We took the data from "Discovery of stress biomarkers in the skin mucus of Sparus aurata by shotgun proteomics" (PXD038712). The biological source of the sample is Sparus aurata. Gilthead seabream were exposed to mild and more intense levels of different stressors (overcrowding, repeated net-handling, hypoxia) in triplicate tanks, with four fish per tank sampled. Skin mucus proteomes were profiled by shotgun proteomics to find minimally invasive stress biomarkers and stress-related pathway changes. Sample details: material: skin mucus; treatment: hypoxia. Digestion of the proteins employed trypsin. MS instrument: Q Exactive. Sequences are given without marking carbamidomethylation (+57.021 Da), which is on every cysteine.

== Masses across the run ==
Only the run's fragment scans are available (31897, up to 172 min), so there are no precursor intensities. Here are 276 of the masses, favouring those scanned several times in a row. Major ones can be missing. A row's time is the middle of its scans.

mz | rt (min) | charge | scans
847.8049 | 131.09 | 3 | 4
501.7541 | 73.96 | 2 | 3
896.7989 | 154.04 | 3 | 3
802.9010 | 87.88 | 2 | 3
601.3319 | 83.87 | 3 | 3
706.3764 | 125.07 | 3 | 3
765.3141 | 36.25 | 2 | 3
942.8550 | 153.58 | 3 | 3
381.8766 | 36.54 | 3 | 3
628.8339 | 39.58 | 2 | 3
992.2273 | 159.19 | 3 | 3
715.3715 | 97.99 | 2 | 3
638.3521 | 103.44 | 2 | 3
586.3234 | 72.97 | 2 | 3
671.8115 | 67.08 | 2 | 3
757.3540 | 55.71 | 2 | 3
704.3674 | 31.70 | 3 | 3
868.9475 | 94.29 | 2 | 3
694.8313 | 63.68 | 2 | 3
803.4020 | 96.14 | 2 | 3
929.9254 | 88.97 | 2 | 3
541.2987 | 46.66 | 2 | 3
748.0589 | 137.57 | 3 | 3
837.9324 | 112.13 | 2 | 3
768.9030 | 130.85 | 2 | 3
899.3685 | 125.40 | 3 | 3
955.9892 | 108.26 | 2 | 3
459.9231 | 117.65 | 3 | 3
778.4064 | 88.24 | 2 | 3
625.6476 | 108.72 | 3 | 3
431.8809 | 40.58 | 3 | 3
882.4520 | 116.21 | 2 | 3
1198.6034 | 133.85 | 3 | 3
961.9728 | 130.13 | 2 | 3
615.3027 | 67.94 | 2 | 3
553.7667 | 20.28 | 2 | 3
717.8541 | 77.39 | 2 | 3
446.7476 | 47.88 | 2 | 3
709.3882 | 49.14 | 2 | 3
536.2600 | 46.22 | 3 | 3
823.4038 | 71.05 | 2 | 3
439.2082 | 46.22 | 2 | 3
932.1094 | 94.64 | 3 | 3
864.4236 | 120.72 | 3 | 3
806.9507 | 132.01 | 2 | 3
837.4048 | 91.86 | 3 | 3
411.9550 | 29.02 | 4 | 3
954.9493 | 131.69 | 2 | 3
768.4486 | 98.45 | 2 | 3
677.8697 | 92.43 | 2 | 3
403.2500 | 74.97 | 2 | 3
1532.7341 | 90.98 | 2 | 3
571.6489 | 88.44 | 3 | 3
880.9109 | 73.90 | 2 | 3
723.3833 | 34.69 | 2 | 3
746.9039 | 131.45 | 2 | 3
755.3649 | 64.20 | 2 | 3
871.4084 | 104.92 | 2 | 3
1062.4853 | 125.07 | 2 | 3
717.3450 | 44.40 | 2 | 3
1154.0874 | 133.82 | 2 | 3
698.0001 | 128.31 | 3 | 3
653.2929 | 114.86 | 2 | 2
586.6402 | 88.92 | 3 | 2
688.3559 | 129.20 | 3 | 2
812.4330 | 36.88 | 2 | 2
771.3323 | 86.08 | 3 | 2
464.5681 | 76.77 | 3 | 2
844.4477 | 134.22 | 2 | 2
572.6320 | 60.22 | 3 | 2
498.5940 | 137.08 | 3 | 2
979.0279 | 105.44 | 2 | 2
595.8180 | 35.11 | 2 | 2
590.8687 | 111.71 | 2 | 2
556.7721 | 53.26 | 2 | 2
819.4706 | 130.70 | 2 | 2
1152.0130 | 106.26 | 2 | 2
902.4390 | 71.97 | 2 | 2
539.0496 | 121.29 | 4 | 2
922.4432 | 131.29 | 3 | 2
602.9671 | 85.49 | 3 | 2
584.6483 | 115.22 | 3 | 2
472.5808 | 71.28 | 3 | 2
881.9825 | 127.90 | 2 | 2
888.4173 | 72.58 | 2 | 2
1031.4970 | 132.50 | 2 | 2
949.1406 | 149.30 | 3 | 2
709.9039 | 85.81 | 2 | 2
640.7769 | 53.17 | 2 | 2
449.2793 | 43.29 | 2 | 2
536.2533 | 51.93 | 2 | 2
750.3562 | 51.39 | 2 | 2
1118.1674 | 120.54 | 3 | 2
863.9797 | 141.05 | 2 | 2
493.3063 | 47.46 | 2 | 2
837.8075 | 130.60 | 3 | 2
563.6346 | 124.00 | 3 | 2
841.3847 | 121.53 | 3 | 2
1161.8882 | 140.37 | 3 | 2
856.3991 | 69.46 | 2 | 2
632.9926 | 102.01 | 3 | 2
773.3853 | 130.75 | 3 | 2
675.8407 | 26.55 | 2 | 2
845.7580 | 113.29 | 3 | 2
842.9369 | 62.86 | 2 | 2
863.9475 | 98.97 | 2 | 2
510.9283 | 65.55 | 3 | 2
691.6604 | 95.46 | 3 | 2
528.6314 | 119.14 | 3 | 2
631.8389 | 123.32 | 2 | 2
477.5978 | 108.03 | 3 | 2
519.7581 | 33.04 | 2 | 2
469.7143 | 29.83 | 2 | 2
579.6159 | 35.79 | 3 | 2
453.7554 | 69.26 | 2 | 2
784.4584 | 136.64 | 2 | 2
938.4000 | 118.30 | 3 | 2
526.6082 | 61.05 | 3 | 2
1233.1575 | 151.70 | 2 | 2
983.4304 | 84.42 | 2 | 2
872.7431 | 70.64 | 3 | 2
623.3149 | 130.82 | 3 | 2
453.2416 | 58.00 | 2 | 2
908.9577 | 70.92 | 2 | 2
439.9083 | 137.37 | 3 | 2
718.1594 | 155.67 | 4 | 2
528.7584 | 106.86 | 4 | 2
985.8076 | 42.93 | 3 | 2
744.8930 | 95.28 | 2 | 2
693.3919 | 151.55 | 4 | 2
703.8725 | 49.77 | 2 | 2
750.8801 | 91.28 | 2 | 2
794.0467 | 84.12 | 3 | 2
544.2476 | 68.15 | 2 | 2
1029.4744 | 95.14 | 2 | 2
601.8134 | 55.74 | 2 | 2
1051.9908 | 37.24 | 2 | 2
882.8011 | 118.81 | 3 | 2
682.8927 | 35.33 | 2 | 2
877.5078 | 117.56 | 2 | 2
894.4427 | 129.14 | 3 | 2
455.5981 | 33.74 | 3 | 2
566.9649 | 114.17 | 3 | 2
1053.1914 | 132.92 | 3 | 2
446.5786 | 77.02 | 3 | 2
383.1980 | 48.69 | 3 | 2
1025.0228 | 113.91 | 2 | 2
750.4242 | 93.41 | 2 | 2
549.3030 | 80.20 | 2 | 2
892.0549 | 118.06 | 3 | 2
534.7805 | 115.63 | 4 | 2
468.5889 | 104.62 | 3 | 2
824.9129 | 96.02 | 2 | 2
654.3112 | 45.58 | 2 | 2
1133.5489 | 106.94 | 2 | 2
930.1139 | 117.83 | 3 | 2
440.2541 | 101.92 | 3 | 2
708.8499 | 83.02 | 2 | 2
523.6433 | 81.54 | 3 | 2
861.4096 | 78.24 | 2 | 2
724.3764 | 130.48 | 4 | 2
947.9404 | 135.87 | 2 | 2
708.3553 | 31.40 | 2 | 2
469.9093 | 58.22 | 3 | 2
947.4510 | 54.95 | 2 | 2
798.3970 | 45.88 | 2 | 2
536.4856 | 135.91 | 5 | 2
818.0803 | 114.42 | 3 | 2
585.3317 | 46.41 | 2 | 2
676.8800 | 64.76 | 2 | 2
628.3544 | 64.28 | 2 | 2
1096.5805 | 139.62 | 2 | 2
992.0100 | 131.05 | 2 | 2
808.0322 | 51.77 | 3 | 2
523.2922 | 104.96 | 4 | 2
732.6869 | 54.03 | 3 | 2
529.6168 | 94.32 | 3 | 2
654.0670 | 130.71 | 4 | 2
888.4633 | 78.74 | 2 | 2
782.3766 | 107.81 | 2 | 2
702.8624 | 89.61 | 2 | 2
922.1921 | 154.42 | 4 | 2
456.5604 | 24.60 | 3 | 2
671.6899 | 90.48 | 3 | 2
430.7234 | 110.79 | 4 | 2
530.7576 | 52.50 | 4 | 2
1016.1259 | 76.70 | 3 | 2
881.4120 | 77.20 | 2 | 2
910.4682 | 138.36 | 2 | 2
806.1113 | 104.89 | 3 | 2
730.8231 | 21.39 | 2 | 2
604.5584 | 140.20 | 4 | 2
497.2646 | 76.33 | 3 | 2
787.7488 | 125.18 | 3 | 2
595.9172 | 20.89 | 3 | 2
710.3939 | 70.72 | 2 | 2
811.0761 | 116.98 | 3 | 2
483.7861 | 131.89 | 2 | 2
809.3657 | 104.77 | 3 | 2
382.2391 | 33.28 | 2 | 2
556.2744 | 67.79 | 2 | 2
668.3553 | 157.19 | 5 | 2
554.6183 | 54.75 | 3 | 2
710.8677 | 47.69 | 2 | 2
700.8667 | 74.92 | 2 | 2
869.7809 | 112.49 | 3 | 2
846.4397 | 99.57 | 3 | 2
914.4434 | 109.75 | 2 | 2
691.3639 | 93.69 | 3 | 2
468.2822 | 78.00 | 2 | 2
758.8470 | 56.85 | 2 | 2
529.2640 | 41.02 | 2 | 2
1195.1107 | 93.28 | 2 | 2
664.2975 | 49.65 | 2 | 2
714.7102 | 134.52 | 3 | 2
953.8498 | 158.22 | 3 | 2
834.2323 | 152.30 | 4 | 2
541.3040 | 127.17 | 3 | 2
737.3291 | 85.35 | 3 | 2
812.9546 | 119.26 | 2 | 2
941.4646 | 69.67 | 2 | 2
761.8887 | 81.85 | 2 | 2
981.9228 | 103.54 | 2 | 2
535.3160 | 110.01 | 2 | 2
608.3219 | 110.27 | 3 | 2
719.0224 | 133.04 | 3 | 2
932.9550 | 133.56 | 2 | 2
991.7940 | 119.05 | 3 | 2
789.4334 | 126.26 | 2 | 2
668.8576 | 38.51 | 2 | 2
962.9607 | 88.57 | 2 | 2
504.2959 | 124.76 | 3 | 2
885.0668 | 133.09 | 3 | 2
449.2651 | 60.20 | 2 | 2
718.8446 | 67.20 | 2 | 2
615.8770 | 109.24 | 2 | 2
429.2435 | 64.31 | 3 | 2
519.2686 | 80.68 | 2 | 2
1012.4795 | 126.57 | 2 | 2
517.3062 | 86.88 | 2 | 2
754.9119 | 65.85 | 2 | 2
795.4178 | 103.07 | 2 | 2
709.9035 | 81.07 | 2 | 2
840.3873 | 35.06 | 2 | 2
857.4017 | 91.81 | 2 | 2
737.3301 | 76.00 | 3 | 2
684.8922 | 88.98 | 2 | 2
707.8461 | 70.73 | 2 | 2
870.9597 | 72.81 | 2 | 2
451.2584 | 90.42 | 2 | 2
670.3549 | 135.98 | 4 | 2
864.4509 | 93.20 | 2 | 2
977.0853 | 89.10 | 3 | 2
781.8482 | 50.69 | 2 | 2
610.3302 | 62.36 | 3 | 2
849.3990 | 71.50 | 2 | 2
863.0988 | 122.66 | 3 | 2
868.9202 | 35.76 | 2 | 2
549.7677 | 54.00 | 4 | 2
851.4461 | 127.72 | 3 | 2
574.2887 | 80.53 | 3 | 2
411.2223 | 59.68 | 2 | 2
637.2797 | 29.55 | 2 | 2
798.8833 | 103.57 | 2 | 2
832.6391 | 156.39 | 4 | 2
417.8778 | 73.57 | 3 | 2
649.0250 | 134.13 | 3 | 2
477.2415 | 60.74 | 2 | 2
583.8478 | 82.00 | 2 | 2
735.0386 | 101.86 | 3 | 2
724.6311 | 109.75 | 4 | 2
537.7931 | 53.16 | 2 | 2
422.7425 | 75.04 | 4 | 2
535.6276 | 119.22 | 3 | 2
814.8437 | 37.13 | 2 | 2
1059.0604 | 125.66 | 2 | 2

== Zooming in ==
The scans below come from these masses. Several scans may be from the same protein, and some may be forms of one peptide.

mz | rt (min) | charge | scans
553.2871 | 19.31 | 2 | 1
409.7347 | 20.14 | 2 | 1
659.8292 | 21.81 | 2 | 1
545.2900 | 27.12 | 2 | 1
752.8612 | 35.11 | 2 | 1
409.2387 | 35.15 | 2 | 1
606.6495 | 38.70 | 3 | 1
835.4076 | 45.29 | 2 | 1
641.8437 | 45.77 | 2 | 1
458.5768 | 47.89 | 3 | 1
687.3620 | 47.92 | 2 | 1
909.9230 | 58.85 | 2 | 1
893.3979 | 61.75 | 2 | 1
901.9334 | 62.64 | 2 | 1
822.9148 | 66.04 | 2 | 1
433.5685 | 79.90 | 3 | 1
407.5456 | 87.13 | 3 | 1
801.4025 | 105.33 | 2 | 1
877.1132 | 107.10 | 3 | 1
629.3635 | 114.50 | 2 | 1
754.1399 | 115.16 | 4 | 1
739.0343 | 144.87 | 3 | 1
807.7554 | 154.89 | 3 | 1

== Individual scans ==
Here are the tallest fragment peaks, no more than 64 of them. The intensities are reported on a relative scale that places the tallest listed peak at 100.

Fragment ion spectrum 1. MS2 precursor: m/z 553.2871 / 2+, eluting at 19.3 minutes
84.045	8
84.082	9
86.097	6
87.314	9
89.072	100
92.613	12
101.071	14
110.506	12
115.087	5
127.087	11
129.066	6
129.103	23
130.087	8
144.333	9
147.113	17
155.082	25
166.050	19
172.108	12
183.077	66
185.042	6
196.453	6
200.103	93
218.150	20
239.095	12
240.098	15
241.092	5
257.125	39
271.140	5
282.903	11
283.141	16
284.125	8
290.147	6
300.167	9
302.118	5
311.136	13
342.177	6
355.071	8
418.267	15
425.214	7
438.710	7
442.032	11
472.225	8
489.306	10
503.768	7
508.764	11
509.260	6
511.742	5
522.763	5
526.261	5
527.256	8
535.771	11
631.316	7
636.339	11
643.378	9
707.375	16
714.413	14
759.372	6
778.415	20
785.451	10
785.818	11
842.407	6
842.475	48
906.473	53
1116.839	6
Candidates:
  AQGAAAM[Oxidation]ATVAK | confident, 99%
From: Ecm29 proteasome adaptor and scaffold (ECPAS, A0A671YKB3)
What each peak is: [(84.045, "immonium Q-NH3"), (84.082, "immonium K-NH3"), (101.071, "immonium Q"), (129.066, "internal GA"), (129.103, "y1-H2O"), (130.087, "y1-NH3"), (147.113, "y1"), (172.108, "a2"), (183.077, "b2-NH3"), (200.103, "b2"), (218.150, "y2"), (240.098, "b3-NH3"), (257.125, "b3"), (271.140, "internal GAAA"), (311.136, "b4-NH3"), (418.267, "y4"), (489.306, "y5"), (508.764, "y11-H2O++"), (509.260, "y11-NH3++"), (636.339, "y6"), (643.378, "y7-CH4SO"), (707.375, "y7"), (714.413, "y8-CH4SO"), (778.415, "y8"), (785.451, "y9-CH4SO"), (842.475, "y10-CH4SO"), (906.473, "y10")]

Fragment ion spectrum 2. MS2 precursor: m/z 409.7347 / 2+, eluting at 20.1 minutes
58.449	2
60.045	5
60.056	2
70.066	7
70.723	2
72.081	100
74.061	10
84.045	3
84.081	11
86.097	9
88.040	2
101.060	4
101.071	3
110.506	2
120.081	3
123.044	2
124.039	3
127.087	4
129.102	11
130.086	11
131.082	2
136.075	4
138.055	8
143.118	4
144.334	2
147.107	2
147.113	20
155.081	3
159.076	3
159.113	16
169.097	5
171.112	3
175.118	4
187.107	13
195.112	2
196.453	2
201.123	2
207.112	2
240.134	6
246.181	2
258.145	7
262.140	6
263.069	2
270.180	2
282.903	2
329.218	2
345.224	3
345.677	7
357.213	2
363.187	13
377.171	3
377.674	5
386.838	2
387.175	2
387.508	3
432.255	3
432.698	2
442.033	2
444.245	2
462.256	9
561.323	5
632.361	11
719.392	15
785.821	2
Candidates:
  VTGVVTDK | confident, 99%
From: Oxysterol-binding protein (OSBP, A0A671YCF2)
What each peak is: [(72.081, "immonium V"), (74.061, "immonium T"), (84.081, "immonium K-NH3"), (88.040, "immonium D"), (129.102, "y1-H2O"), (130.086, "y1-NH3"), (131.082, "internal TG-CO"), (147.113, "y1"), (159.076, "internal TG"), (201.123, "b2"), (240.134, "b3-H2O"), (258.145, "b3"), (262.140, "y2"), (329.218, "a4"), (357.213, "b4"), (363.187, "y3"), (444.245, "y4-H2O"), (462.256, "y4"), (561.323, "y5"), (719.392, "y7")]

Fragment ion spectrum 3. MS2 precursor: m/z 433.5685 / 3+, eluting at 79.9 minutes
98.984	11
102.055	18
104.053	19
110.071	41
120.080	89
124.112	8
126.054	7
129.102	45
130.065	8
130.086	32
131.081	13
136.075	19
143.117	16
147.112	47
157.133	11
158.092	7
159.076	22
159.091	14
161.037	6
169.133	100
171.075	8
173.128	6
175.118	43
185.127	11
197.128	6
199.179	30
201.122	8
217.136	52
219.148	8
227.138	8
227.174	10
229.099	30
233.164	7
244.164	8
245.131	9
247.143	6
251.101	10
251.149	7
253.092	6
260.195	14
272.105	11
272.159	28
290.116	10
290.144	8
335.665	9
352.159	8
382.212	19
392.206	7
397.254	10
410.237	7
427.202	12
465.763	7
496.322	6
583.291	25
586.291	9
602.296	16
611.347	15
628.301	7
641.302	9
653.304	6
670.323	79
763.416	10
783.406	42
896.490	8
Candidates:
  LMSALLSGVHDR | confident, 99%
From: Ecm29 proteasome adaptor and scaffold (ECPAS, A0A671YKB3)
What each peak is: [(104.053, "immonium M"), (110.071, "immonium H"), (158.092, "y1-NH3"), (175.118, "y1"), (217.136, "a2"), (245.131, "b2"), (272.105, "internal MSA-H2O"), (272.159, "internal SAL"), (290.116, "internal MSA"), (290.144, "y2"), (335.665, "y6++"), (352.159, "internal VHD"), (392.206, "y7++"), (427.202, "y3"), (583.291, "y5"), (670.323, "y6"), (783.406, "y7"), (896.490, "y8")]

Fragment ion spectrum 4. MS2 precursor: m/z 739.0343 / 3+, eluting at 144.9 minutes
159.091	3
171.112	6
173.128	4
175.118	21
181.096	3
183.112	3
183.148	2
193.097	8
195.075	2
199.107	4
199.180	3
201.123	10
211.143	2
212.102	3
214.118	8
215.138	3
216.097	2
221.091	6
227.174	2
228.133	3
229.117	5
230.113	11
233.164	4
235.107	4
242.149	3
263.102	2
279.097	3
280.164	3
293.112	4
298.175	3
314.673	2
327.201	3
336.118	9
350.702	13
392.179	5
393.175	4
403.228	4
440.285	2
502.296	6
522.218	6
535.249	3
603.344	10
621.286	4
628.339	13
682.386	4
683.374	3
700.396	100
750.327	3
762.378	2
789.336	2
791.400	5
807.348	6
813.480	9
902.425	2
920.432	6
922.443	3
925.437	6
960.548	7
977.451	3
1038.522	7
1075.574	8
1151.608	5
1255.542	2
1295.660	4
Candidates:
  TQYEVEGIGYDFIPTVLDR | confident, 99%
From: Cystathionine beta-synthase (CBS, A0A671XCX4)
What each peak is: [(171.112, "internal GI"), (173.128, "internal TV-CO"), (175.118, "y1"), (181.096, "internal PT-H2O"), (183.112, "internal TV-H2O"), (183.148, "internal IP-CO"), (193.097, "internal GY-CO"), (199.107, "internal PT"), (201.123, "internal TV"), (211.143, "internal IP"), (212.102, "b2-H2O"), (221.091, "internal GY"), (228.133, "internal GIG"), (229.117, "internal EV"), (230.113, "b2"), (235.107, "internal DF-CO"), (263.102, "internal DF"), (279.097, "internal YD"), (280.164, "internal PTV-H2O"), (293.112, "internal YE"), (298.175, "internal PTV"), (336.118, "internal GYD"), (350.702, "y6++"), (392.179, "internal YEV"), (393.175, "b3"), (403.228, "y3"), (502.296, "y4"), (522.218, "b4"), (603.344, "y5"), (621.286, "b5"), (682.386, "y6-H2O"), (683.374, "y6-NH3"), (700.396, "y6"), (750.327, "b6"), (789.336, "b7-H2O"), (807.348, "b7"), (813.480, "y7"), (902.425, "b8-H2O"), (920.432, "b8"), (960.548, "y8"), (977.451, "b9"), (1075.574, "y9"), (1255.542, "b11"), (1295.660, "y11")]
Looks chimeric with: AAALLLYNLWSDK (2+), giving b3 214.118, b4 327.201, b5 440.285, y4 535.249, y6 762.378, y7 925.437, y8 1038.522, y9 1151.608

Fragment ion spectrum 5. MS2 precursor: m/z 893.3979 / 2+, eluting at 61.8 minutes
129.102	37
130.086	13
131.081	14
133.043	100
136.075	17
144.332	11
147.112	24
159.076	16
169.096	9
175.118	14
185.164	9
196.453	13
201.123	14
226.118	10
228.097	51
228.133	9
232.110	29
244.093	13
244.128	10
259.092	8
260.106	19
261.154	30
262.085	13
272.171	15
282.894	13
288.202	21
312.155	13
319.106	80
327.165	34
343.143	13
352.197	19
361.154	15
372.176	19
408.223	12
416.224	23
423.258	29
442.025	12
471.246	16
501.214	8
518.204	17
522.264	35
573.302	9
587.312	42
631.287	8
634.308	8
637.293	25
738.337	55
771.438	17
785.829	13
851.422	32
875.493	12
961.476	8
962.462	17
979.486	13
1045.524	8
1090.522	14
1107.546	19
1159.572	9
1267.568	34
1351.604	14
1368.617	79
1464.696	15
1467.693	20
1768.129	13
Candidates:
  SACVTCQQITDNFNK | confident, 99%
From: Cysteine-rich with EGF-like domains 2 (CRELD2, A0A671TPY7)
What each peak is: [(129.102, "y1-H2O"), (130.086, "y1-NH3"), (131.081, "a2"), (133.043, "immonium C(cam)"), (147.112, "y1"), (159.076, "b2"), (201.123, "internal VT"), (232.110, "internal CV-CO"), (244.128, "y2-NH3"), (260.106, "internal CV"), (261.154, "y2"), (262.085, "internal TC"), (319.106, "b3"), (343.143, "internal CVT-H2O"), (361.154, "internal CVT"), (408.223, "y3"), (501.214, "b5-H2O"), (518.204, "internal TCQQ"), (522.264, "y4"), (637.293, "y5"), (738.337, "y6"), (851.422, "y7"), (961.476, "y8-H2O"), (962.462, "y8-NH3"), (979.486, "y8"), (1090.522, "y9-NH3"), (1107.546, "y9"), (1267.568, "y10"), (1368.617, "y11"), (1467.693, "y12")]

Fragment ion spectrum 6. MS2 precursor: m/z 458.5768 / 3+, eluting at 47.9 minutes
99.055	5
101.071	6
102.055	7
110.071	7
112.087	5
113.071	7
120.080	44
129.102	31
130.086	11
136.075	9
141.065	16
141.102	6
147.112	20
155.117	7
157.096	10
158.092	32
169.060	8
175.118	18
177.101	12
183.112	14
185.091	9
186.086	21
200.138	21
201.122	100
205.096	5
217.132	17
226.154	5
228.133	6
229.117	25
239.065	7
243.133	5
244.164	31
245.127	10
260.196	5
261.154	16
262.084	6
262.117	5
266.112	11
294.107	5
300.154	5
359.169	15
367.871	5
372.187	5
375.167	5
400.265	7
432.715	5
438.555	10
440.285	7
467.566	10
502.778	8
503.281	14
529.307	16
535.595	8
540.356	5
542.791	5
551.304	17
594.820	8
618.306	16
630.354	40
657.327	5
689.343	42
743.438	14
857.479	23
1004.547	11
Candidates:
  NASPFNLTERPK | confident, 99%
From: Ecm29 proteasome adaptor and scaffold (ECPAS, A0A671YKB3)
What each peak is: [(102.055, "immonium E"), (112.087, "immonium R-NH3"), (120.080, "immonium F"), (129.102, "y1-H2O"), (130.086, "y1-NH3"), (147.112, "y1"), (158.092, "a2"), (169.060, "b2-NH3"), (186.086, "b2"), (226.154, "y2-H2O"), (244.164, "y2"), (359.169, "internal PFN"), (367.871, "y9+++"), (400.265, "y3"), (502.778, "y8++"), (529.307, "y4"), (542.791, "y9-NH3++"), (551.304, "y9++"), (594.820, "y10++"), (630.354, "y5"), (743.438, "y6"), (857.479, "y7"), (1004.547, "y8")]
Looks chimeric with: DLADLENK (2+), giving b2 229.117, y2 261.154, b3 300.154, y4 503.281, y5 618.306, y6 689.343

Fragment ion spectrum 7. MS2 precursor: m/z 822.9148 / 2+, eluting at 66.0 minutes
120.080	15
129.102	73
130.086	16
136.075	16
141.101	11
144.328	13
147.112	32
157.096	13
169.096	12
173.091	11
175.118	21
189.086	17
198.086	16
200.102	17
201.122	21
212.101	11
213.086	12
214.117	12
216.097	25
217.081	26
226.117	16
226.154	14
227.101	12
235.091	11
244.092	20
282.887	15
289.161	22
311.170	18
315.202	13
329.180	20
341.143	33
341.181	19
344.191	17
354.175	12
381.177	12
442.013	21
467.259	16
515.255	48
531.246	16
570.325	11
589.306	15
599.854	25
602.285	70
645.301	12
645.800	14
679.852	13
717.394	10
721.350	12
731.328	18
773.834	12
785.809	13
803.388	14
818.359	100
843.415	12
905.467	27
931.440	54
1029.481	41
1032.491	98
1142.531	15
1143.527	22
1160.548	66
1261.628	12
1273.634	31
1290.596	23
Candidates:
  GVGGTLQTLSESPENR | confident, 99%
From: 5'-(N(7)-methylguanosine 5'-triphospho)-[mRNA] hydrolase (DCP1B, A0A671W6T8)
What each peak is: [(129.102, "a2"), (157.096, "b2"), (175.118, "y1"), (198.086, "internal GGT-H2O"), (201.122, "internal LS"), (214.117, "b3"), (216.097, "internal GGT"), (227.101, "internal PE"), (244.092, "internal EN"), (289.161, "y2"), (329.180, "internal GGTL"), (341.143, "internal PEN"), (354.175, "b5-H2O"), (467.259, "b6-H2O"), (515.255, "y4"), (602.285, "y5"), (731.328, "y6"), (818.359, "y7"), (931.440, "y8"), (1032.491, "y9"), (1142.531, "y10-H2O"), (1143.527, "y10-NH3"), (1160.548, "y10"), (1273.634, "y11")]
Looks chimeric with: SEAPDQISTFGPTPAK (2+), giving y1 147.112, b2 217.081, y3 315.202, y6 570.325, y7 717.394, y9 905.467, y12 1261.628

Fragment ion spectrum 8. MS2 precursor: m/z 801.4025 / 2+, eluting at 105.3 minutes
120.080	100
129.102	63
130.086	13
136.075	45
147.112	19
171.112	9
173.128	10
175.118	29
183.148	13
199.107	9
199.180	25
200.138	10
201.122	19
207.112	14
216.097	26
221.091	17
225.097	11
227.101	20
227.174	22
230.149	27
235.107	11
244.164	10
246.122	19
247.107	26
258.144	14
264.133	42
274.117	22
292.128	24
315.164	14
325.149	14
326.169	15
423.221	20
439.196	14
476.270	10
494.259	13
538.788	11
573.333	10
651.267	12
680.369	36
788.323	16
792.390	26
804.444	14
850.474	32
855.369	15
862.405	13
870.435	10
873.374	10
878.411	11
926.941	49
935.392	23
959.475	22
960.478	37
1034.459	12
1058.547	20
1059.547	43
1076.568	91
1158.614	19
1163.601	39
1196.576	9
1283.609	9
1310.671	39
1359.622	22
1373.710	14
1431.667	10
Candidates:
  QYFSPEGIGYSVVR | fairly confident, 90%
From: Glucosylceramidase (GBA1, A0A671WHI4)
What each peak is: [(120.080, "immonium F"), (136.075, "immonium Y"), (171.112, "internal GI"), (175.118, "y1"), (199.107, "internal PE-CO"), (207.112, "internal FS-CO"), (221.091, "internal GY"), (227.101, "internal PE"), (235.107, "internal FS"), (264.133, "a2"), (274.117, "b2-H2O"), (292.128, "b2"), (439.196, "b3"), (538.788, "y10++"), (680.369, "y6"), (792.390, "precursor-H2O++"), (850.474, "y8"), (1059.547, "y10-NH3"), (1076.568, "y10"), (1163.601, "y11"), (1310.671, "y12")]

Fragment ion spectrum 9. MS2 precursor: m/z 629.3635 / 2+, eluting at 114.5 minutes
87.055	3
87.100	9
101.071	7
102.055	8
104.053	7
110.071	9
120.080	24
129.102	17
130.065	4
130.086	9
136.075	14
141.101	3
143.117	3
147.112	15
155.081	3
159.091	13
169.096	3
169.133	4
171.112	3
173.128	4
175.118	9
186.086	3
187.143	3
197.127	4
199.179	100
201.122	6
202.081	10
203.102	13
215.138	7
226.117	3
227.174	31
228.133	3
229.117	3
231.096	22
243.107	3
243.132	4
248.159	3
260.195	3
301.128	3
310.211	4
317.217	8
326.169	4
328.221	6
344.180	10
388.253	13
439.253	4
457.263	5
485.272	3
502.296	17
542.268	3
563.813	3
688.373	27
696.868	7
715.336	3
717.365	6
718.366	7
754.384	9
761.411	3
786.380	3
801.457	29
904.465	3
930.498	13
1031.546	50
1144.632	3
Candidates:
  LITELWNAGIK | confident, 99%
From: histidine--tRNA ligase (HARS1, A0A671VC14)
What each peak is: [(87.055, "immonium N"), (102.055, "immonium E"), (129.102, "y1-H2O"), (130.086, "y1-NH3"), (143.117, "internal GI-CO"), (147.112, "y1"), (159.091, "immonium W"), (171.112, "internal GI"), (186.086, "internal NA"), (187.143, "internal IT-CO"), (197.127, "internal IT-H2O"), (199.179, "a2"), (203.102, "internal TE-CO"), (215.138, "internal IT"), (227.174, "b2"), (231.096, "internal TE"), (243.107, "internal NAG"), (243.132, "internal EL"), (260.195, "y2"), (301.128, "internal WN"), (310.211, "b3-H2O"), (317.217, "y3"), (326.169, "internal ITE-H2O"), (328.221, "b3"), (344.180, "internal ITE"), (388.253, "y4"), (439.253, "b4-H2O"), (457.263, "b4"), (485.272, "y5-NH3"), (502.296, "y5"), (563.813, "y10-H2O++"), (688.373, "y6"), (801.457, "y7"), (930.498, "y8"), (1031.546, "y9"), (1144.632, "y10")]

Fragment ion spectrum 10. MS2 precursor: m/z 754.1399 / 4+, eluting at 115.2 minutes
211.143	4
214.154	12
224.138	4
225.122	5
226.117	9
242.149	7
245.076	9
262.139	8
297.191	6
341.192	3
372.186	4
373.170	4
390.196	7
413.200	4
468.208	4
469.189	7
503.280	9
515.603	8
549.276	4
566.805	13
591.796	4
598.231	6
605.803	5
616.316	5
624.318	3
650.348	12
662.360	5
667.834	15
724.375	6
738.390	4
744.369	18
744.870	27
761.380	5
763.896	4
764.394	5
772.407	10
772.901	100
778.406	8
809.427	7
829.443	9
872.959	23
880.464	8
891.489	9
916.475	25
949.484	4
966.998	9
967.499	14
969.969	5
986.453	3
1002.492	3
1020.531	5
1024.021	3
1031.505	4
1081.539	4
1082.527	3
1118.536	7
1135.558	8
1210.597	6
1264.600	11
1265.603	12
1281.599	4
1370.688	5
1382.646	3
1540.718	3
Candidates:
  AAPAHTIFASNTSSLPISDIASSTNRLDR | confident, 99%
From: 3-hydroxyacyl-CoA dehydrogenase (HADH, A0A671WSK9)
What each peak is: [(211.143, "internal LP"), (413.200, "internal PISD"), (515.603, "y14+++"), (549.276, "b6"), (566.805, "y10++"), (591.796, "b12++"), (624.318, "y11++"), (662.360, "b7"), (667.834, "y12++"), (724.375, "y13++"), (763.896, "y14-H2O++"), (764.394, "y14-NH3++"), (772.901, "y14++"), (809.427, "b8"), (829.443, "y15++"), (872.959, "y16++"), (880.464, "b9"), (916.475, "y17++"), (949.484, "b10-H2O"), (966.998, "y18++"), (967.499, "b10"), (1002.492, "y9-NH3"), (1024.021, "y19++"), (1081.539, "b11")]

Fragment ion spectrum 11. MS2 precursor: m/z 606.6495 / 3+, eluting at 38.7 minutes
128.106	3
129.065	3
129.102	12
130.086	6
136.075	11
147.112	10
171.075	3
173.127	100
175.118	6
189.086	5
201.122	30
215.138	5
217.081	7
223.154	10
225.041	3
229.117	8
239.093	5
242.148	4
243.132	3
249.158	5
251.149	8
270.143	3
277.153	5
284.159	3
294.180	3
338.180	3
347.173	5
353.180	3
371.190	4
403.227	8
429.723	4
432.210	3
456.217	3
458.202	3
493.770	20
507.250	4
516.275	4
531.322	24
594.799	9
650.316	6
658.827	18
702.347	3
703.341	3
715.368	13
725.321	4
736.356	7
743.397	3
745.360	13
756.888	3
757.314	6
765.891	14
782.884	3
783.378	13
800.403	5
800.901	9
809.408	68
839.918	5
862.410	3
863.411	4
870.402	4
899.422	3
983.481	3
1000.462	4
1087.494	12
Candidates:
  SLSTLQSDSRPDLRDK | confident, 99%
From: Ecm29 proteasome adaptor and scaffold (ECPAS, A0A671YKB3)
What each peak is: [(129.102, "y1-H2O"), (130.086, "y1-NH3"), (147.112, "y1"), (171.075, "internal ST-H2O"), (173.127, "a2"), (189.086, "internal ST"), (201.122, "b2"), (215.138, "internal TL"), (229.117, "internal DL"), (242.148, "internal LQ"), (270.143, "b3-H2O"), (371.190, "b4-H2O"), (456.217, "internal DSRP"), (493.770, "y8++"), (531.322, "y4"), (594.799, "y10++"), (650.316, "y11-NH3++"), (658.827, "y11++"), (715.368, "y12++"), (743.397, "y6"), (756.888, "y13-H2O++"), (765.891, "y13++"), (800.403, "y14-H2O++"), (800.901, "y14-NH3++"), (809.408, "y14++")]

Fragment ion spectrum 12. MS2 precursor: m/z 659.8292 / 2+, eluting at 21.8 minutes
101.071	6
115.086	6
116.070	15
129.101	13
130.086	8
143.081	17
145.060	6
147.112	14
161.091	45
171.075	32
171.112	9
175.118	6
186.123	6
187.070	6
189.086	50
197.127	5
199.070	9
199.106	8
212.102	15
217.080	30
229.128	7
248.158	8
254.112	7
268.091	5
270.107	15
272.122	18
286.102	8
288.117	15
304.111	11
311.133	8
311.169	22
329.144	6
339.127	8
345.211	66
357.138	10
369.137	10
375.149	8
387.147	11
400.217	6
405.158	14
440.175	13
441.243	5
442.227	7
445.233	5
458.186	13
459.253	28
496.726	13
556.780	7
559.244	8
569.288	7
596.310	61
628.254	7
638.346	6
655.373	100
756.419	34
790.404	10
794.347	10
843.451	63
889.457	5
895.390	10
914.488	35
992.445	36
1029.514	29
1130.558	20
Candidates:
  TSTDASTPVNPTK | confident, 99%
From: Family with sequence similarity 83 member G (FAM83G, A0A671V3V3)
What each peak is: [(129.101, "y1-H2O"), (130.086, "y1-NH3"), (147.112, "y1"), (161.091, "a2"), (171.075, "b2-H2O"), (171.112, "internal TP-CO"), (187.070, "internal DA"), (189.086, "b2"), (197.127, "internal PV"), (199.070, "internal TD-H2O"), (199.106, "internal TP"), (212.102, "internal NP"), (217.080, "internal TD"), (248.158, "y2"), (270.107, "internal TDA-H2O"), (272.122, "b3-H2O"), (286.102, "internal STD-H2O"), (288.117, "internal TDA"), (304.111, "internal STD"), (311.169, "internal PVN"), (345.211, "y3"), (375.149, "internal STDA"), (387.147, "b4-H2O"), (405.158, "b4"), (441.243, "y4-H2O"), (442.227, "y4-NH3"), (458.186, "b5-H2O"), (459.253, "y4"), (556.780, "y11-H2O++"), (638.346, "y6-NH3"), (655.373, "y6"), (756.419, "y7"), (843.451, "y8"), (914.488, "y9"), (1029.514, "y10"), (1130.558, "y11")]

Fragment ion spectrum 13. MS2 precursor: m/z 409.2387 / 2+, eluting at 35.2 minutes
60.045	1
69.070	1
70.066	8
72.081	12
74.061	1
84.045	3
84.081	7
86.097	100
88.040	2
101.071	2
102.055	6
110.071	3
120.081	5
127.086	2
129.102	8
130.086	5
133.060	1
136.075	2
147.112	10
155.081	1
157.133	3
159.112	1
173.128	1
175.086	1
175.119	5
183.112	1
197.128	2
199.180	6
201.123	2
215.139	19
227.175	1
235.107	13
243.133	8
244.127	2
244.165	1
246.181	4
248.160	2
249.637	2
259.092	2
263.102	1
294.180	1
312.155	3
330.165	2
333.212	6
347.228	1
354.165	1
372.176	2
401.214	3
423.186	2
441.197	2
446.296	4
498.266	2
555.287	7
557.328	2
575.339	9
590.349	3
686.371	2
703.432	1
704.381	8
Candidates:
  LEELSVK | confident, 99%
From: Ran-specific GTPase-activating protein (ranbp1, A0A671YKS9)
What each peak is: [(60.045, "immonium S"), (72.081, "immonium V"), (84.045, "immonium E-H2O"), (84.081, "immonium K-NH3"), (86.097, "immonium L/I"), (102.055, "immonium E"), (129.102, "y1-H2O"), (130.086, "y1-NH3"), (147.112, "y1"), (173.128, "internal LS-CO"), (183.112, "internal LS-H2O"), (201.123, "internal LS"), (215.139, "a2"), (243.133, "b2"), (246.181, "y2"), (259.092, "internal EE"), (312.155, "internal ELS-H2O"), (330.165, "internal ELS"), (333.212, "y3"), (354.165, "b3-H2O"), (372.176, "b3"), (446.296, "y4"), (557.328, "y5-H2O"), (575.339, "y5"), (686.371, "y6-H2O"), (704.381, "y6")]

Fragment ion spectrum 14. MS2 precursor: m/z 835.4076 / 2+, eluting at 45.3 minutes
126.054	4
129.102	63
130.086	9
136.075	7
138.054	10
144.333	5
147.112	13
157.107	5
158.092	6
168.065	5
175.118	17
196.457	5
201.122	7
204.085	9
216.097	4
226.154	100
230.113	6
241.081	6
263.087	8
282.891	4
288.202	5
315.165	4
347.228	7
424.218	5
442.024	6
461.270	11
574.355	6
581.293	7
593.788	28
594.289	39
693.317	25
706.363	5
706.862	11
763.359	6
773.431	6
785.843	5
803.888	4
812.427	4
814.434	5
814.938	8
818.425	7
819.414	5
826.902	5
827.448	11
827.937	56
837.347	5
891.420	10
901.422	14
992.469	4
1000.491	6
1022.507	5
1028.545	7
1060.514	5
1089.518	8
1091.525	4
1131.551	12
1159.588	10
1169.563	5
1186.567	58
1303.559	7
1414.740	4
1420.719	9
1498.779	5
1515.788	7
Candidates:
  [Acetyl]-SEPKPPTPTPGDNYK | confident, 99%
From: Oxysterol-binding protein (OSBP, A0A671YCF2)
What each peak is: [(129.102, "y1-H2O"), (130.086, "y1-NH3"), (136.075, "immonium Y"), (147.112, "y1"), (241.081, "b2-H2O"), (424.218, "y3"), (581.293, "b5"), (593.788, "y11++"), (594.289, "y11++ iso1"), (693.317, "y6"), (706.363, "y13++"), (826.902, "precursor-NH3++"), (891.420, "y8"), (992.469, "y9"), (1089.518, "y10"), (1131.551, "b11"), (1186.567, "y11")]

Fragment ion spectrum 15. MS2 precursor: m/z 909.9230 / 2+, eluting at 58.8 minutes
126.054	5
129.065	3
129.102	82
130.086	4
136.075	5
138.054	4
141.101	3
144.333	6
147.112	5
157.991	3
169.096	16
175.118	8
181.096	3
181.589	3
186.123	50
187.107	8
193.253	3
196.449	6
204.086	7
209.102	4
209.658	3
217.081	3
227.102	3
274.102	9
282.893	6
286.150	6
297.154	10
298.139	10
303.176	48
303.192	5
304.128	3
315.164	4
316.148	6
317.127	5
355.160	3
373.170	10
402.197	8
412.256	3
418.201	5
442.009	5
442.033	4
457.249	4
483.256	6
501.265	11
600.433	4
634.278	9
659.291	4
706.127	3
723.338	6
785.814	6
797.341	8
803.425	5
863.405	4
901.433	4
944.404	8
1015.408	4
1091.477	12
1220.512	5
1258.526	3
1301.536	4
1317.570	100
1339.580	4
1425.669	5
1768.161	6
Candidates:
  VSEGKPEFFYSEDQR as its M+1 isotope | confident, 99%
From: Family with sequence similarity 83 member G (FAM83G, A0A671V3V3)
What each peak is: [(136.075, "immonium Y"), (169.096, "b2-H2O"), (175.118, "y1"), (186.123, "internal GK"), (187.107, "b2"), (217.081, "internal SE"), (227.102, "internal PE"), (274.102, "internal SEG"), (286.150, "y2-NH3"), (297.154, "internal EGK-H2O"), (298.139, "b3-H2O"), (303.176, "y2"), (315.164, "internal EGK"), (316.148, "b3"), (355.160, "b4-H2O"), (373.170, "b4"), (402.197, "internal SEGK"), (418.201, "y3"), (483.256, "b5-H2O"), (501.265, "b5"), (634.278, "y5"), (659.291, "y10++"), (723.338, "y11++"), (797.341, "y6"), (944.404, "y7"), (1091.477, "y8"), (1220.512, "y9"), (1317.570, "y10")]

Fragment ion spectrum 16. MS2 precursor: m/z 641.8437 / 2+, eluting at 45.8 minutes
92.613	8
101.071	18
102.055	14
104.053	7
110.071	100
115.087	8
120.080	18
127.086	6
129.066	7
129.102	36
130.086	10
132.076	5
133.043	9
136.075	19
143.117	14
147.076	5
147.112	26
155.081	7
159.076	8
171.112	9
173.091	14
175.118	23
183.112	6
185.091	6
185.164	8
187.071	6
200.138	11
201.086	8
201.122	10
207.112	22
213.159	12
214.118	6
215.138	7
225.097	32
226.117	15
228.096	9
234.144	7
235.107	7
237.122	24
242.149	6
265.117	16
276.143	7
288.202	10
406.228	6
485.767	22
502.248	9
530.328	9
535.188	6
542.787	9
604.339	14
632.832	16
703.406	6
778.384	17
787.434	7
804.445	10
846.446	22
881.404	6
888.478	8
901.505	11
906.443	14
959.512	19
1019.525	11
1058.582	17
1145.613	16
Candidates:
  HSVATAADLELR | confident, 99%
From: Ecm29 proteasome adaptor and scaffold (ECPAS, A0A671YKB3)
What each peak is: [(102.055, "immonium E"), (110.071, "immonium H"), (175.118, "y1"), (225.097, "b2"), (288.202, "y2"), (530.328, "y4"), (632.832, "precursor-H2O++"), (787.434, "y7"), (888.478, "y8"), (959.512, "y9"), (1058.582, "y10"), (1145.613, "y11")]

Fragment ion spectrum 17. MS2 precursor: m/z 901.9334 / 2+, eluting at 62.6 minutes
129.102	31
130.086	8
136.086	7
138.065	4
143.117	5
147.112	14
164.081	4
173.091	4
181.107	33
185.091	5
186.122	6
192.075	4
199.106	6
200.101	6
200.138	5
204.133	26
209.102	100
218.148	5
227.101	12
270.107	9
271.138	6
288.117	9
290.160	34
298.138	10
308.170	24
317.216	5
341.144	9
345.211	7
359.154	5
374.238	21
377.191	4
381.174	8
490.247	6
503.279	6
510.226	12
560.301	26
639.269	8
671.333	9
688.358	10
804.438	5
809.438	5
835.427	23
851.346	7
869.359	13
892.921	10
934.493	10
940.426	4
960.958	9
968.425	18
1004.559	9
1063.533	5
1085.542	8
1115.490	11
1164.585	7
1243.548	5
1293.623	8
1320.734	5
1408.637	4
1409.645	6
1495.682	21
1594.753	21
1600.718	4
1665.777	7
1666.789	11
Candidates:
  HAVSDETEVFQGEGLGK | confident, 99%
From: Ecm29 proteasome adaptor and scaffold (ECPAS, A0A671YKB3)
What each peak is: [(129.102, "y1-H2O"), (130.086, "y1-NH3"), (147.112, "y1"), (181.107, "a2"), (186.122, "y2-H2O"), (204.133, "y2"), (209.102, "b2"), (290.160, "b3-H2O"), (308.170, "b3"), (317.216, "y3"), (374.238, "y4"), (377.191, "b4-H2O"), (503.279, "y5"), (510.226, "b5"), (560.301, "y6"), (639.269, "b6"), (671.333, "y7-NH3"), (688.358, "y7"), (835.427, "y8"), (851.346, "b8-H2O"), (869.359, "b8"), (892.921, "precursor-H2O++"), (934.493, "y9"), (940.426, "a9"), (968.425, "b9"), (1063.533, "y10"), (1115.490, "b10"), (1164.585, "y11"), (1243.548, "b11"), (1293.623, "y12"), (1408.637, "y13"), (1409.645, "y13 iso1"), (1495.682, "y14"), (1594.753, "y15"), (1665.777, "y16"), (1666.789, "y16 iso1")]

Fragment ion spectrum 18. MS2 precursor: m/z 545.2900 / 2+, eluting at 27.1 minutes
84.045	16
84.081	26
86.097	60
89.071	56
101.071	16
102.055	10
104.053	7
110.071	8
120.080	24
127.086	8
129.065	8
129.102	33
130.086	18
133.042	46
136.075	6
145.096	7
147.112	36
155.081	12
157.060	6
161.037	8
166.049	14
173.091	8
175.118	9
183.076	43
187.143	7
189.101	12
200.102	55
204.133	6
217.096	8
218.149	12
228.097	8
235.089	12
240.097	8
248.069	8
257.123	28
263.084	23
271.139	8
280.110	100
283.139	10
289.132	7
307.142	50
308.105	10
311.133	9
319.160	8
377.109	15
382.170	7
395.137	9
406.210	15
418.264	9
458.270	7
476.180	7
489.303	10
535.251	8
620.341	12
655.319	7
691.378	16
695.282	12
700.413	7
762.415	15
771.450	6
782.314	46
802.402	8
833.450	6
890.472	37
Compared with scan 1, the neutral mass is about 15.99 Da lighter. Shared peaks include that scan's b2, b3, y1, y2, y4 and y5. Moved by the same mass: scan 1's y6 to 620.341, y7 to 691.378, y8 to 762.415, y10 to 890.472.
Candidates:
  AQGAAAMATVAK | confident, 99%
From: Ecm29 proteasome adaptor and scaffold (ECPAS, A0A671YKB3)
What each peak is: [(84.045, "immonium Q-NH3"), (84.081, "immonium K-NH3"), (101.071, "immonium Q"), (104.053, "immonium M"), (129.102, "y1-H2O"), (130.086, "y1-NH3"), (147.112, "y1"), (183.076, "b2-NH3"), (200.102, "b2"), (218.149, "y2"), (240.097, "b3-NH3"), (257.123, "b3"), (271.139, "internal GAAA"), (311.133, "b4-NH3"), (382.170, "b5-NH3"), (418.264, "y4"), (489.303, "y5"), (620.341, "y6"), (691.378, "y7"), (762.415, "y8"), (833.450, "y9"), (890.472, "y10")]

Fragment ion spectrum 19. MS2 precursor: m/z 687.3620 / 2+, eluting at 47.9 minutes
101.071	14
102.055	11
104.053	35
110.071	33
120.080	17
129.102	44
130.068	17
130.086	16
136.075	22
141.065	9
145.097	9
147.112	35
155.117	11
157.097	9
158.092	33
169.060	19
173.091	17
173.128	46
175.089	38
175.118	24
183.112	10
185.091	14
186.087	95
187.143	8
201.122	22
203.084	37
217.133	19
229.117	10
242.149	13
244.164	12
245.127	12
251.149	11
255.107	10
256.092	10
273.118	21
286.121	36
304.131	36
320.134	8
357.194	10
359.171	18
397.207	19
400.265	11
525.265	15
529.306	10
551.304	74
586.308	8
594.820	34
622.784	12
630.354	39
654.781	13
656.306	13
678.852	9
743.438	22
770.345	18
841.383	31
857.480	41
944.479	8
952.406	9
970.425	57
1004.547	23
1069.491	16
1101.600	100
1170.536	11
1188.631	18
Same neutral mass as scan 6, in a different charge state and at about the same time. The peaks in common include scan 6's y3, y4, y5, y6, y7, y8, y9++ and y10++.
Candidates:
  NASPFNLTERPK | confident, 99%
From: Ecm29 proteasome adaptor and scaffold (ECPAS, A0A671YKB3)
What each peak is: [(102.055, "immonium E"), (120.080, "immonium F"), (129.102, "y1-H2O"), (130.086, "y1-NH3"), (147.112, "y1"), (157.097, "internal SP-CO"), (158.092, "a2"), (169.060, "b2-NH3"), (185.091, "internal SP"), (186.087, "b2"), (217.133, "internal PF-CO"), (244.164, "y2"), (245.127, "internal PF"), (255.107, "b3-H2O"), (256.092, "b3-NH3"), (273.118, "b3"), (359.171, "internal PFN"), (400.265, "y3"), (529.306, "y4"), (551.304, "y9++"), (586.308, "y10-NH3++"), (594.820, "y10++"), (630.354, "y5"), (678.852, "precursor-NH3++"), (743.438, "y6"), (857.480, "y7"), (1004.547, "y8"), (1101.600, "y9"), (1188.631, "y10")]

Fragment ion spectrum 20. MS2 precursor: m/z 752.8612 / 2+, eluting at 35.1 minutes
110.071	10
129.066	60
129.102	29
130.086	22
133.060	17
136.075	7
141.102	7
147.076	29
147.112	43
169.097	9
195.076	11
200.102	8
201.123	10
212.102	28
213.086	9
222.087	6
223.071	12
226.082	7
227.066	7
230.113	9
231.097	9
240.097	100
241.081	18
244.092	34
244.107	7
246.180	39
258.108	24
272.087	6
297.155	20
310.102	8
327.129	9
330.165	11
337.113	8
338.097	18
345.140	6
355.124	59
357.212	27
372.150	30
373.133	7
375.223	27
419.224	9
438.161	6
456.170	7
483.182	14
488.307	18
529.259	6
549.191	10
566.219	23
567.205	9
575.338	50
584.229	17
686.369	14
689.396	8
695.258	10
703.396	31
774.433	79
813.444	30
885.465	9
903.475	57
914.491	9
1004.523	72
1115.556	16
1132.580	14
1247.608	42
Candidates:
  EQDQTEAQSLEVK | confident, 99%
From: Dynactin 3 (p22) (DCTN3, A0A671VMD5)
What each peak is: [(129.102, "y1-H2O"), (130.086, "y1-NH3"), (147.112, "y1"), (200.102, "internal AQ"), (201.123, "internal SL"), (213.086, "internal TE-H2O"), (230.113, "a2"), (231.097, "internal TE"), (240.097, "b2-H2O"), (241.081, "b2-NH3"), (244.092, "internal QD"), (246.180, "y2"), (258.108, "b2"), (330.165, "internal SLE"), (345.140, "a3"), (355.124, "b3-H2O"), (357.212, "y3-H2O"), (372.150, "internal QDQ"), (373.133, "b3"), (375.223, "y3"), (483.182, "b4-H2O"), (488.307, "y4"), (575.338, "y5"), (584.229, "b5-H2O"), (686.369, "y6-NH3"), (703.396, "y6"), (774.433, "y7"), (885.465, "y8-H2O"), (903.475, "y8"), (1004.523, "y9"), (1115.556, "y10-NH3"), (1132.580, "y10"), (1247.608, "y11")]

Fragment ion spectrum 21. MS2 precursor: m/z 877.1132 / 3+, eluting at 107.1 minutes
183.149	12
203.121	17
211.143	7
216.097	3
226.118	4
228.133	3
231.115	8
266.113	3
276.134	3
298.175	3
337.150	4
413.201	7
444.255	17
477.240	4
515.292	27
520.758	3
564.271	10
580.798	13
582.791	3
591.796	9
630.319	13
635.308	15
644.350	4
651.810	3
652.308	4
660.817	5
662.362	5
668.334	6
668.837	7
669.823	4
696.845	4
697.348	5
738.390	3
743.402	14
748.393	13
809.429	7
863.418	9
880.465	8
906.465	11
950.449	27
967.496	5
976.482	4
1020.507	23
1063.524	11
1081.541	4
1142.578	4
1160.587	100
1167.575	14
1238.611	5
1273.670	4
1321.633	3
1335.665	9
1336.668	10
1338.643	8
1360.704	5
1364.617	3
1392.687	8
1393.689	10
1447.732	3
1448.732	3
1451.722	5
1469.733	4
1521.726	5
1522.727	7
Against scan 10, the neutral mass is about 384.21 Da lighter. Recurring here: scan 10's b7, b8, b9, b10, b11 and b12++. Moved by the same mass, divided by the ion's charge: that scan's y14++ to 580.798 (y11++ here).
Candidates:
  AAPAHTIFASNTSSLPISDIASSTNR | confident, 99%
From: 3-hydroxyacyl-CoA dehydrogenase (HADH, A0A671WSK9)
What each peak is: [(183.149, "internal LP-CO"), (211.143, "internal LP"), (216.097, "internal NT"), (298.175, "internal SLP"), (413.201, "internal PISD"), (477.240, "y4"), (564.271, "y5"), (580.798, "y11++"), (582.791, "b12-H2O++"), (591.796, "b12++"), (635.308, "y6"), (644.350, "b7-H2O"), (662.362, "b7"), (669.823, "b14-H2O++"), (748.393, "y7"), (809.429, "b8"), (863.418, "y8"), (880.465, "b9"), (950.449, "y9"), (967.496, "b10"), (1081.541, "b11"), (1142.578, "y11-H2O"), (1160.587, "y11"), (1273.670, "y12"), (1338.643, "b14-H2O"), (1360.704, "y13"), (1447.732, "y14"), (1448.732, "y14 iso1"), (1451.722, "b15-H2O"), (1469.733, "b15")]
Looks chimeric with: VMEGPAFNYLDAPATR (2+), giving b2 231.115, y4 444.255, y5 515.292, y6 630.319, y7 743.402, y8 906.465, y9 1020.507, y10 1167.575, y11 1238.611, y12 1335.665, y13 1392.687, y14 1521.726

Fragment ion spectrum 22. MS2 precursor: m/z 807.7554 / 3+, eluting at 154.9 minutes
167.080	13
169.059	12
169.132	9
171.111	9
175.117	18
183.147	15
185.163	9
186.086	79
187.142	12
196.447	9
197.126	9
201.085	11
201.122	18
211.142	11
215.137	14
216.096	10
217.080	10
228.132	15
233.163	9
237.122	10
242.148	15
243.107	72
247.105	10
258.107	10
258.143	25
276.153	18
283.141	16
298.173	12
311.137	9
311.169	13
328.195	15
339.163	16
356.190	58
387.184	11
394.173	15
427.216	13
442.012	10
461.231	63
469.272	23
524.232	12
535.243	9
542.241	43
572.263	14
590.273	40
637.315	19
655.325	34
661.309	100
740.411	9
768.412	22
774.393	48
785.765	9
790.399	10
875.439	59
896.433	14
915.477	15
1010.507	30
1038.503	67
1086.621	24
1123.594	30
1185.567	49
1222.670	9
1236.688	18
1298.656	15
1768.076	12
Candidates:
  NAGILPSLEDLLFYTIAEGQEK | confident, 99%
From: glutaminase (glsb, A0A671V1R3)
What each peak is: [(169.059, "b2-NH3"), (171.111, "internal GI"), (183.147, "internal LP-CO"), (186.086, "b2"), (187.142, "internal TI-CO"), (197.126, "internal TI-H2O"), (201.085, "internal AE"), (201.122, "internal SL"), (211.142, "internal LP"), (215.137, "internal TI"), (242.148, "internal AGI"), (243.107, "b3"), (258.107, "internal QE"), (258.143, "y2-H2O"), (276.153, "y2"), (283.141, "internal FY-CO"), (298.173, "internal LPS"), (311.137, "internal FY"), (328.195, "a4"), (339.163, "b4-NH3"), (356.190, "b4"), (387.184, "y3-NH3"), (427.216, "internal PSLE"), (461.231, "y4"), (469.272, "b5"), (542.241, "internal PSLED"), (572.263, "y5-H2O"), (590.273, "y5"), (655.325, "internal PSLEDL"), (661.309, "y6"), (774.393, "y7"), (875.439, "y8"), (1010.507, "b10"), (1038.503, "y9"), (1123.594, "b11"), (1185.567, "y10"), (1298.656, "y11")]

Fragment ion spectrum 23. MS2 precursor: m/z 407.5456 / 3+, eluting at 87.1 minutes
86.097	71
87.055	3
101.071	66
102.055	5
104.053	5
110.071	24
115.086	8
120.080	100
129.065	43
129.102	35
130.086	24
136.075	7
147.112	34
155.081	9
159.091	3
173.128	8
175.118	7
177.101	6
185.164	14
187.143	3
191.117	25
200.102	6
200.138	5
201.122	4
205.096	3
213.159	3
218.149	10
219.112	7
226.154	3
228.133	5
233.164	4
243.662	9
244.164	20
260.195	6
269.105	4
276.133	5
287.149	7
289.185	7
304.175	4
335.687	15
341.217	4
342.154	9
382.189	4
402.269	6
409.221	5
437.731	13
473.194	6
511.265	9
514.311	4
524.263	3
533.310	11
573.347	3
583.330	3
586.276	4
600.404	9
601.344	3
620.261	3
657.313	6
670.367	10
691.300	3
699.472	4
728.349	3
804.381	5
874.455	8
Candidates:
  GAAFGFHMIAAK | confident, 99%
From: Ecm29 proteasome adaptor and scaffold (ECPAS, A0A671YKB3)
What each peak is: [(86.097, "immonium L/I"), (101.071, "a2"), (104.053, "immonium M"), (110.071, "immonium H"), (120.080, "immonium F"), (129.065, "b2"), (129.102, "y1-H2O"), (130.086, "y1-NH3"), (147.112, "y1"), (177.101, "internal FG-CO"), (191.117, "internal AF-CO"), (200.102, "b3"), (200.138, "y2-H2O"), (201.122, "y2-NH3"), (205.096, "internal FG"), (218.149, "y2"), (219.112, "internal AF"), (269.105, "internal HM"), (276.133, "internal AFG"), (289.185, "y3"), (335.687, "y6++"), (342.154, "internal GFH"), (382.189, "internal HMI"), (402.269, "y4"), (409.221, "y7++"), (437.731, "y8++"), (473.194, "internal GFHM"), (511.265, "y9++"), (533.310, "y5"), (670.367, "y6"), (874.455, "y8")]

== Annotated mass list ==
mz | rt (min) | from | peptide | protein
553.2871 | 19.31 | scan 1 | AQGAAAM[Oxidation]ATVAK | ECPAS
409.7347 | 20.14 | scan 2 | VTGVVTDK | OSBP
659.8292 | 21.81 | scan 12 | TSTDASTPVNPTK | FAM83G
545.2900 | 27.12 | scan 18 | AQGAAAMATVAK | ECPAS
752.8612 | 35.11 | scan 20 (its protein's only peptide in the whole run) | EQDQTEAQSLEVK | DCTN3 (rests on one peptide)
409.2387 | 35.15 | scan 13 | LEELSVK | ranbp1
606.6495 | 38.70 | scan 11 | SLSTLQSDSRPDLRDK | ECPAS
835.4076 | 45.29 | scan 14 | [Acetyl]-SEPKPPTPTPGDNYK | OSBP
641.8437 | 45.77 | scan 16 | HSVATAADLELR | ECPAS
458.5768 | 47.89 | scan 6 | NASPFNLTERPK | ECPAS
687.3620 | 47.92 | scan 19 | NASPFNLTERPK | ECPAS
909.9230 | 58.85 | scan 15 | VSEGKPEFFYSEDQR as its M+1 isotope | FAM83G
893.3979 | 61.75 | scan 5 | SACVTCQQITDNFNK | CRELD2
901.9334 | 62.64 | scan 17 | HAVSDETEVFQGEGLGK | ECPAS
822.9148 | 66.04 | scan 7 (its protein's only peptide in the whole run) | GVGGTLQTLSESPENR | DCP1B (rests on one peptide)
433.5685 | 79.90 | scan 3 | LMSALLSGVHDR | ECPAS
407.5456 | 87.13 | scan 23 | GAAFGFHMIAAK | ECPAS
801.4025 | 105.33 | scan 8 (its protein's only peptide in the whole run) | QYFSPEGIGYSVVR | GBA1 (rests on one peptide)
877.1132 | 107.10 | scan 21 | AAPAHTIFASNTSSLPISDIASSTNR | HADH
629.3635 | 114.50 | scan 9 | LITELWNAGIK | HARS1
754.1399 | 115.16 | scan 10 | AAPAHTIFASNTSSLPISDIASSTNRLDR | HADH
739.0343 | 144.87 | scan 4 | TQYEVEGIGYDFIPTVLDR | CBS
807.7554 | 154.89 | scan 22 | NAGILPSLEDLLFYTIAEGQEK | glsb

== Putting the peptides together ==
- Scans 1, 3, 6, 11, 16, 17, 18, 19 and 23: 7 peptides of Ecm29 proteasome adaptor and scaffold (ECPAS, A0A671YKB3). These scans cover residues 151-162, 271-282, 1036-1052, 1096-1107, 1396-1407, 1542-1553 and 1820-1835 of its 1847 residues.
- Scans 2 and 14: 2 peptides of Oxysterol-binding protein (OSBP, A0A671YCF2). These scans cover residues 2-16 and 578-585 of its 762 residues.
- Scans 10 and 21: 2 peptides of 3-hydroxyacyl-CoA dehydrogenase (HADH, A0A671WSK9). These scans cover residues 132-160 of its 313 residues.
- Scans 12 and 15: 2 peptides of Family with sequence similarity 83 member G (FAM83G, A0A671V3V3). These scans cover residues 18-32 and 496-508 of its 871 residues.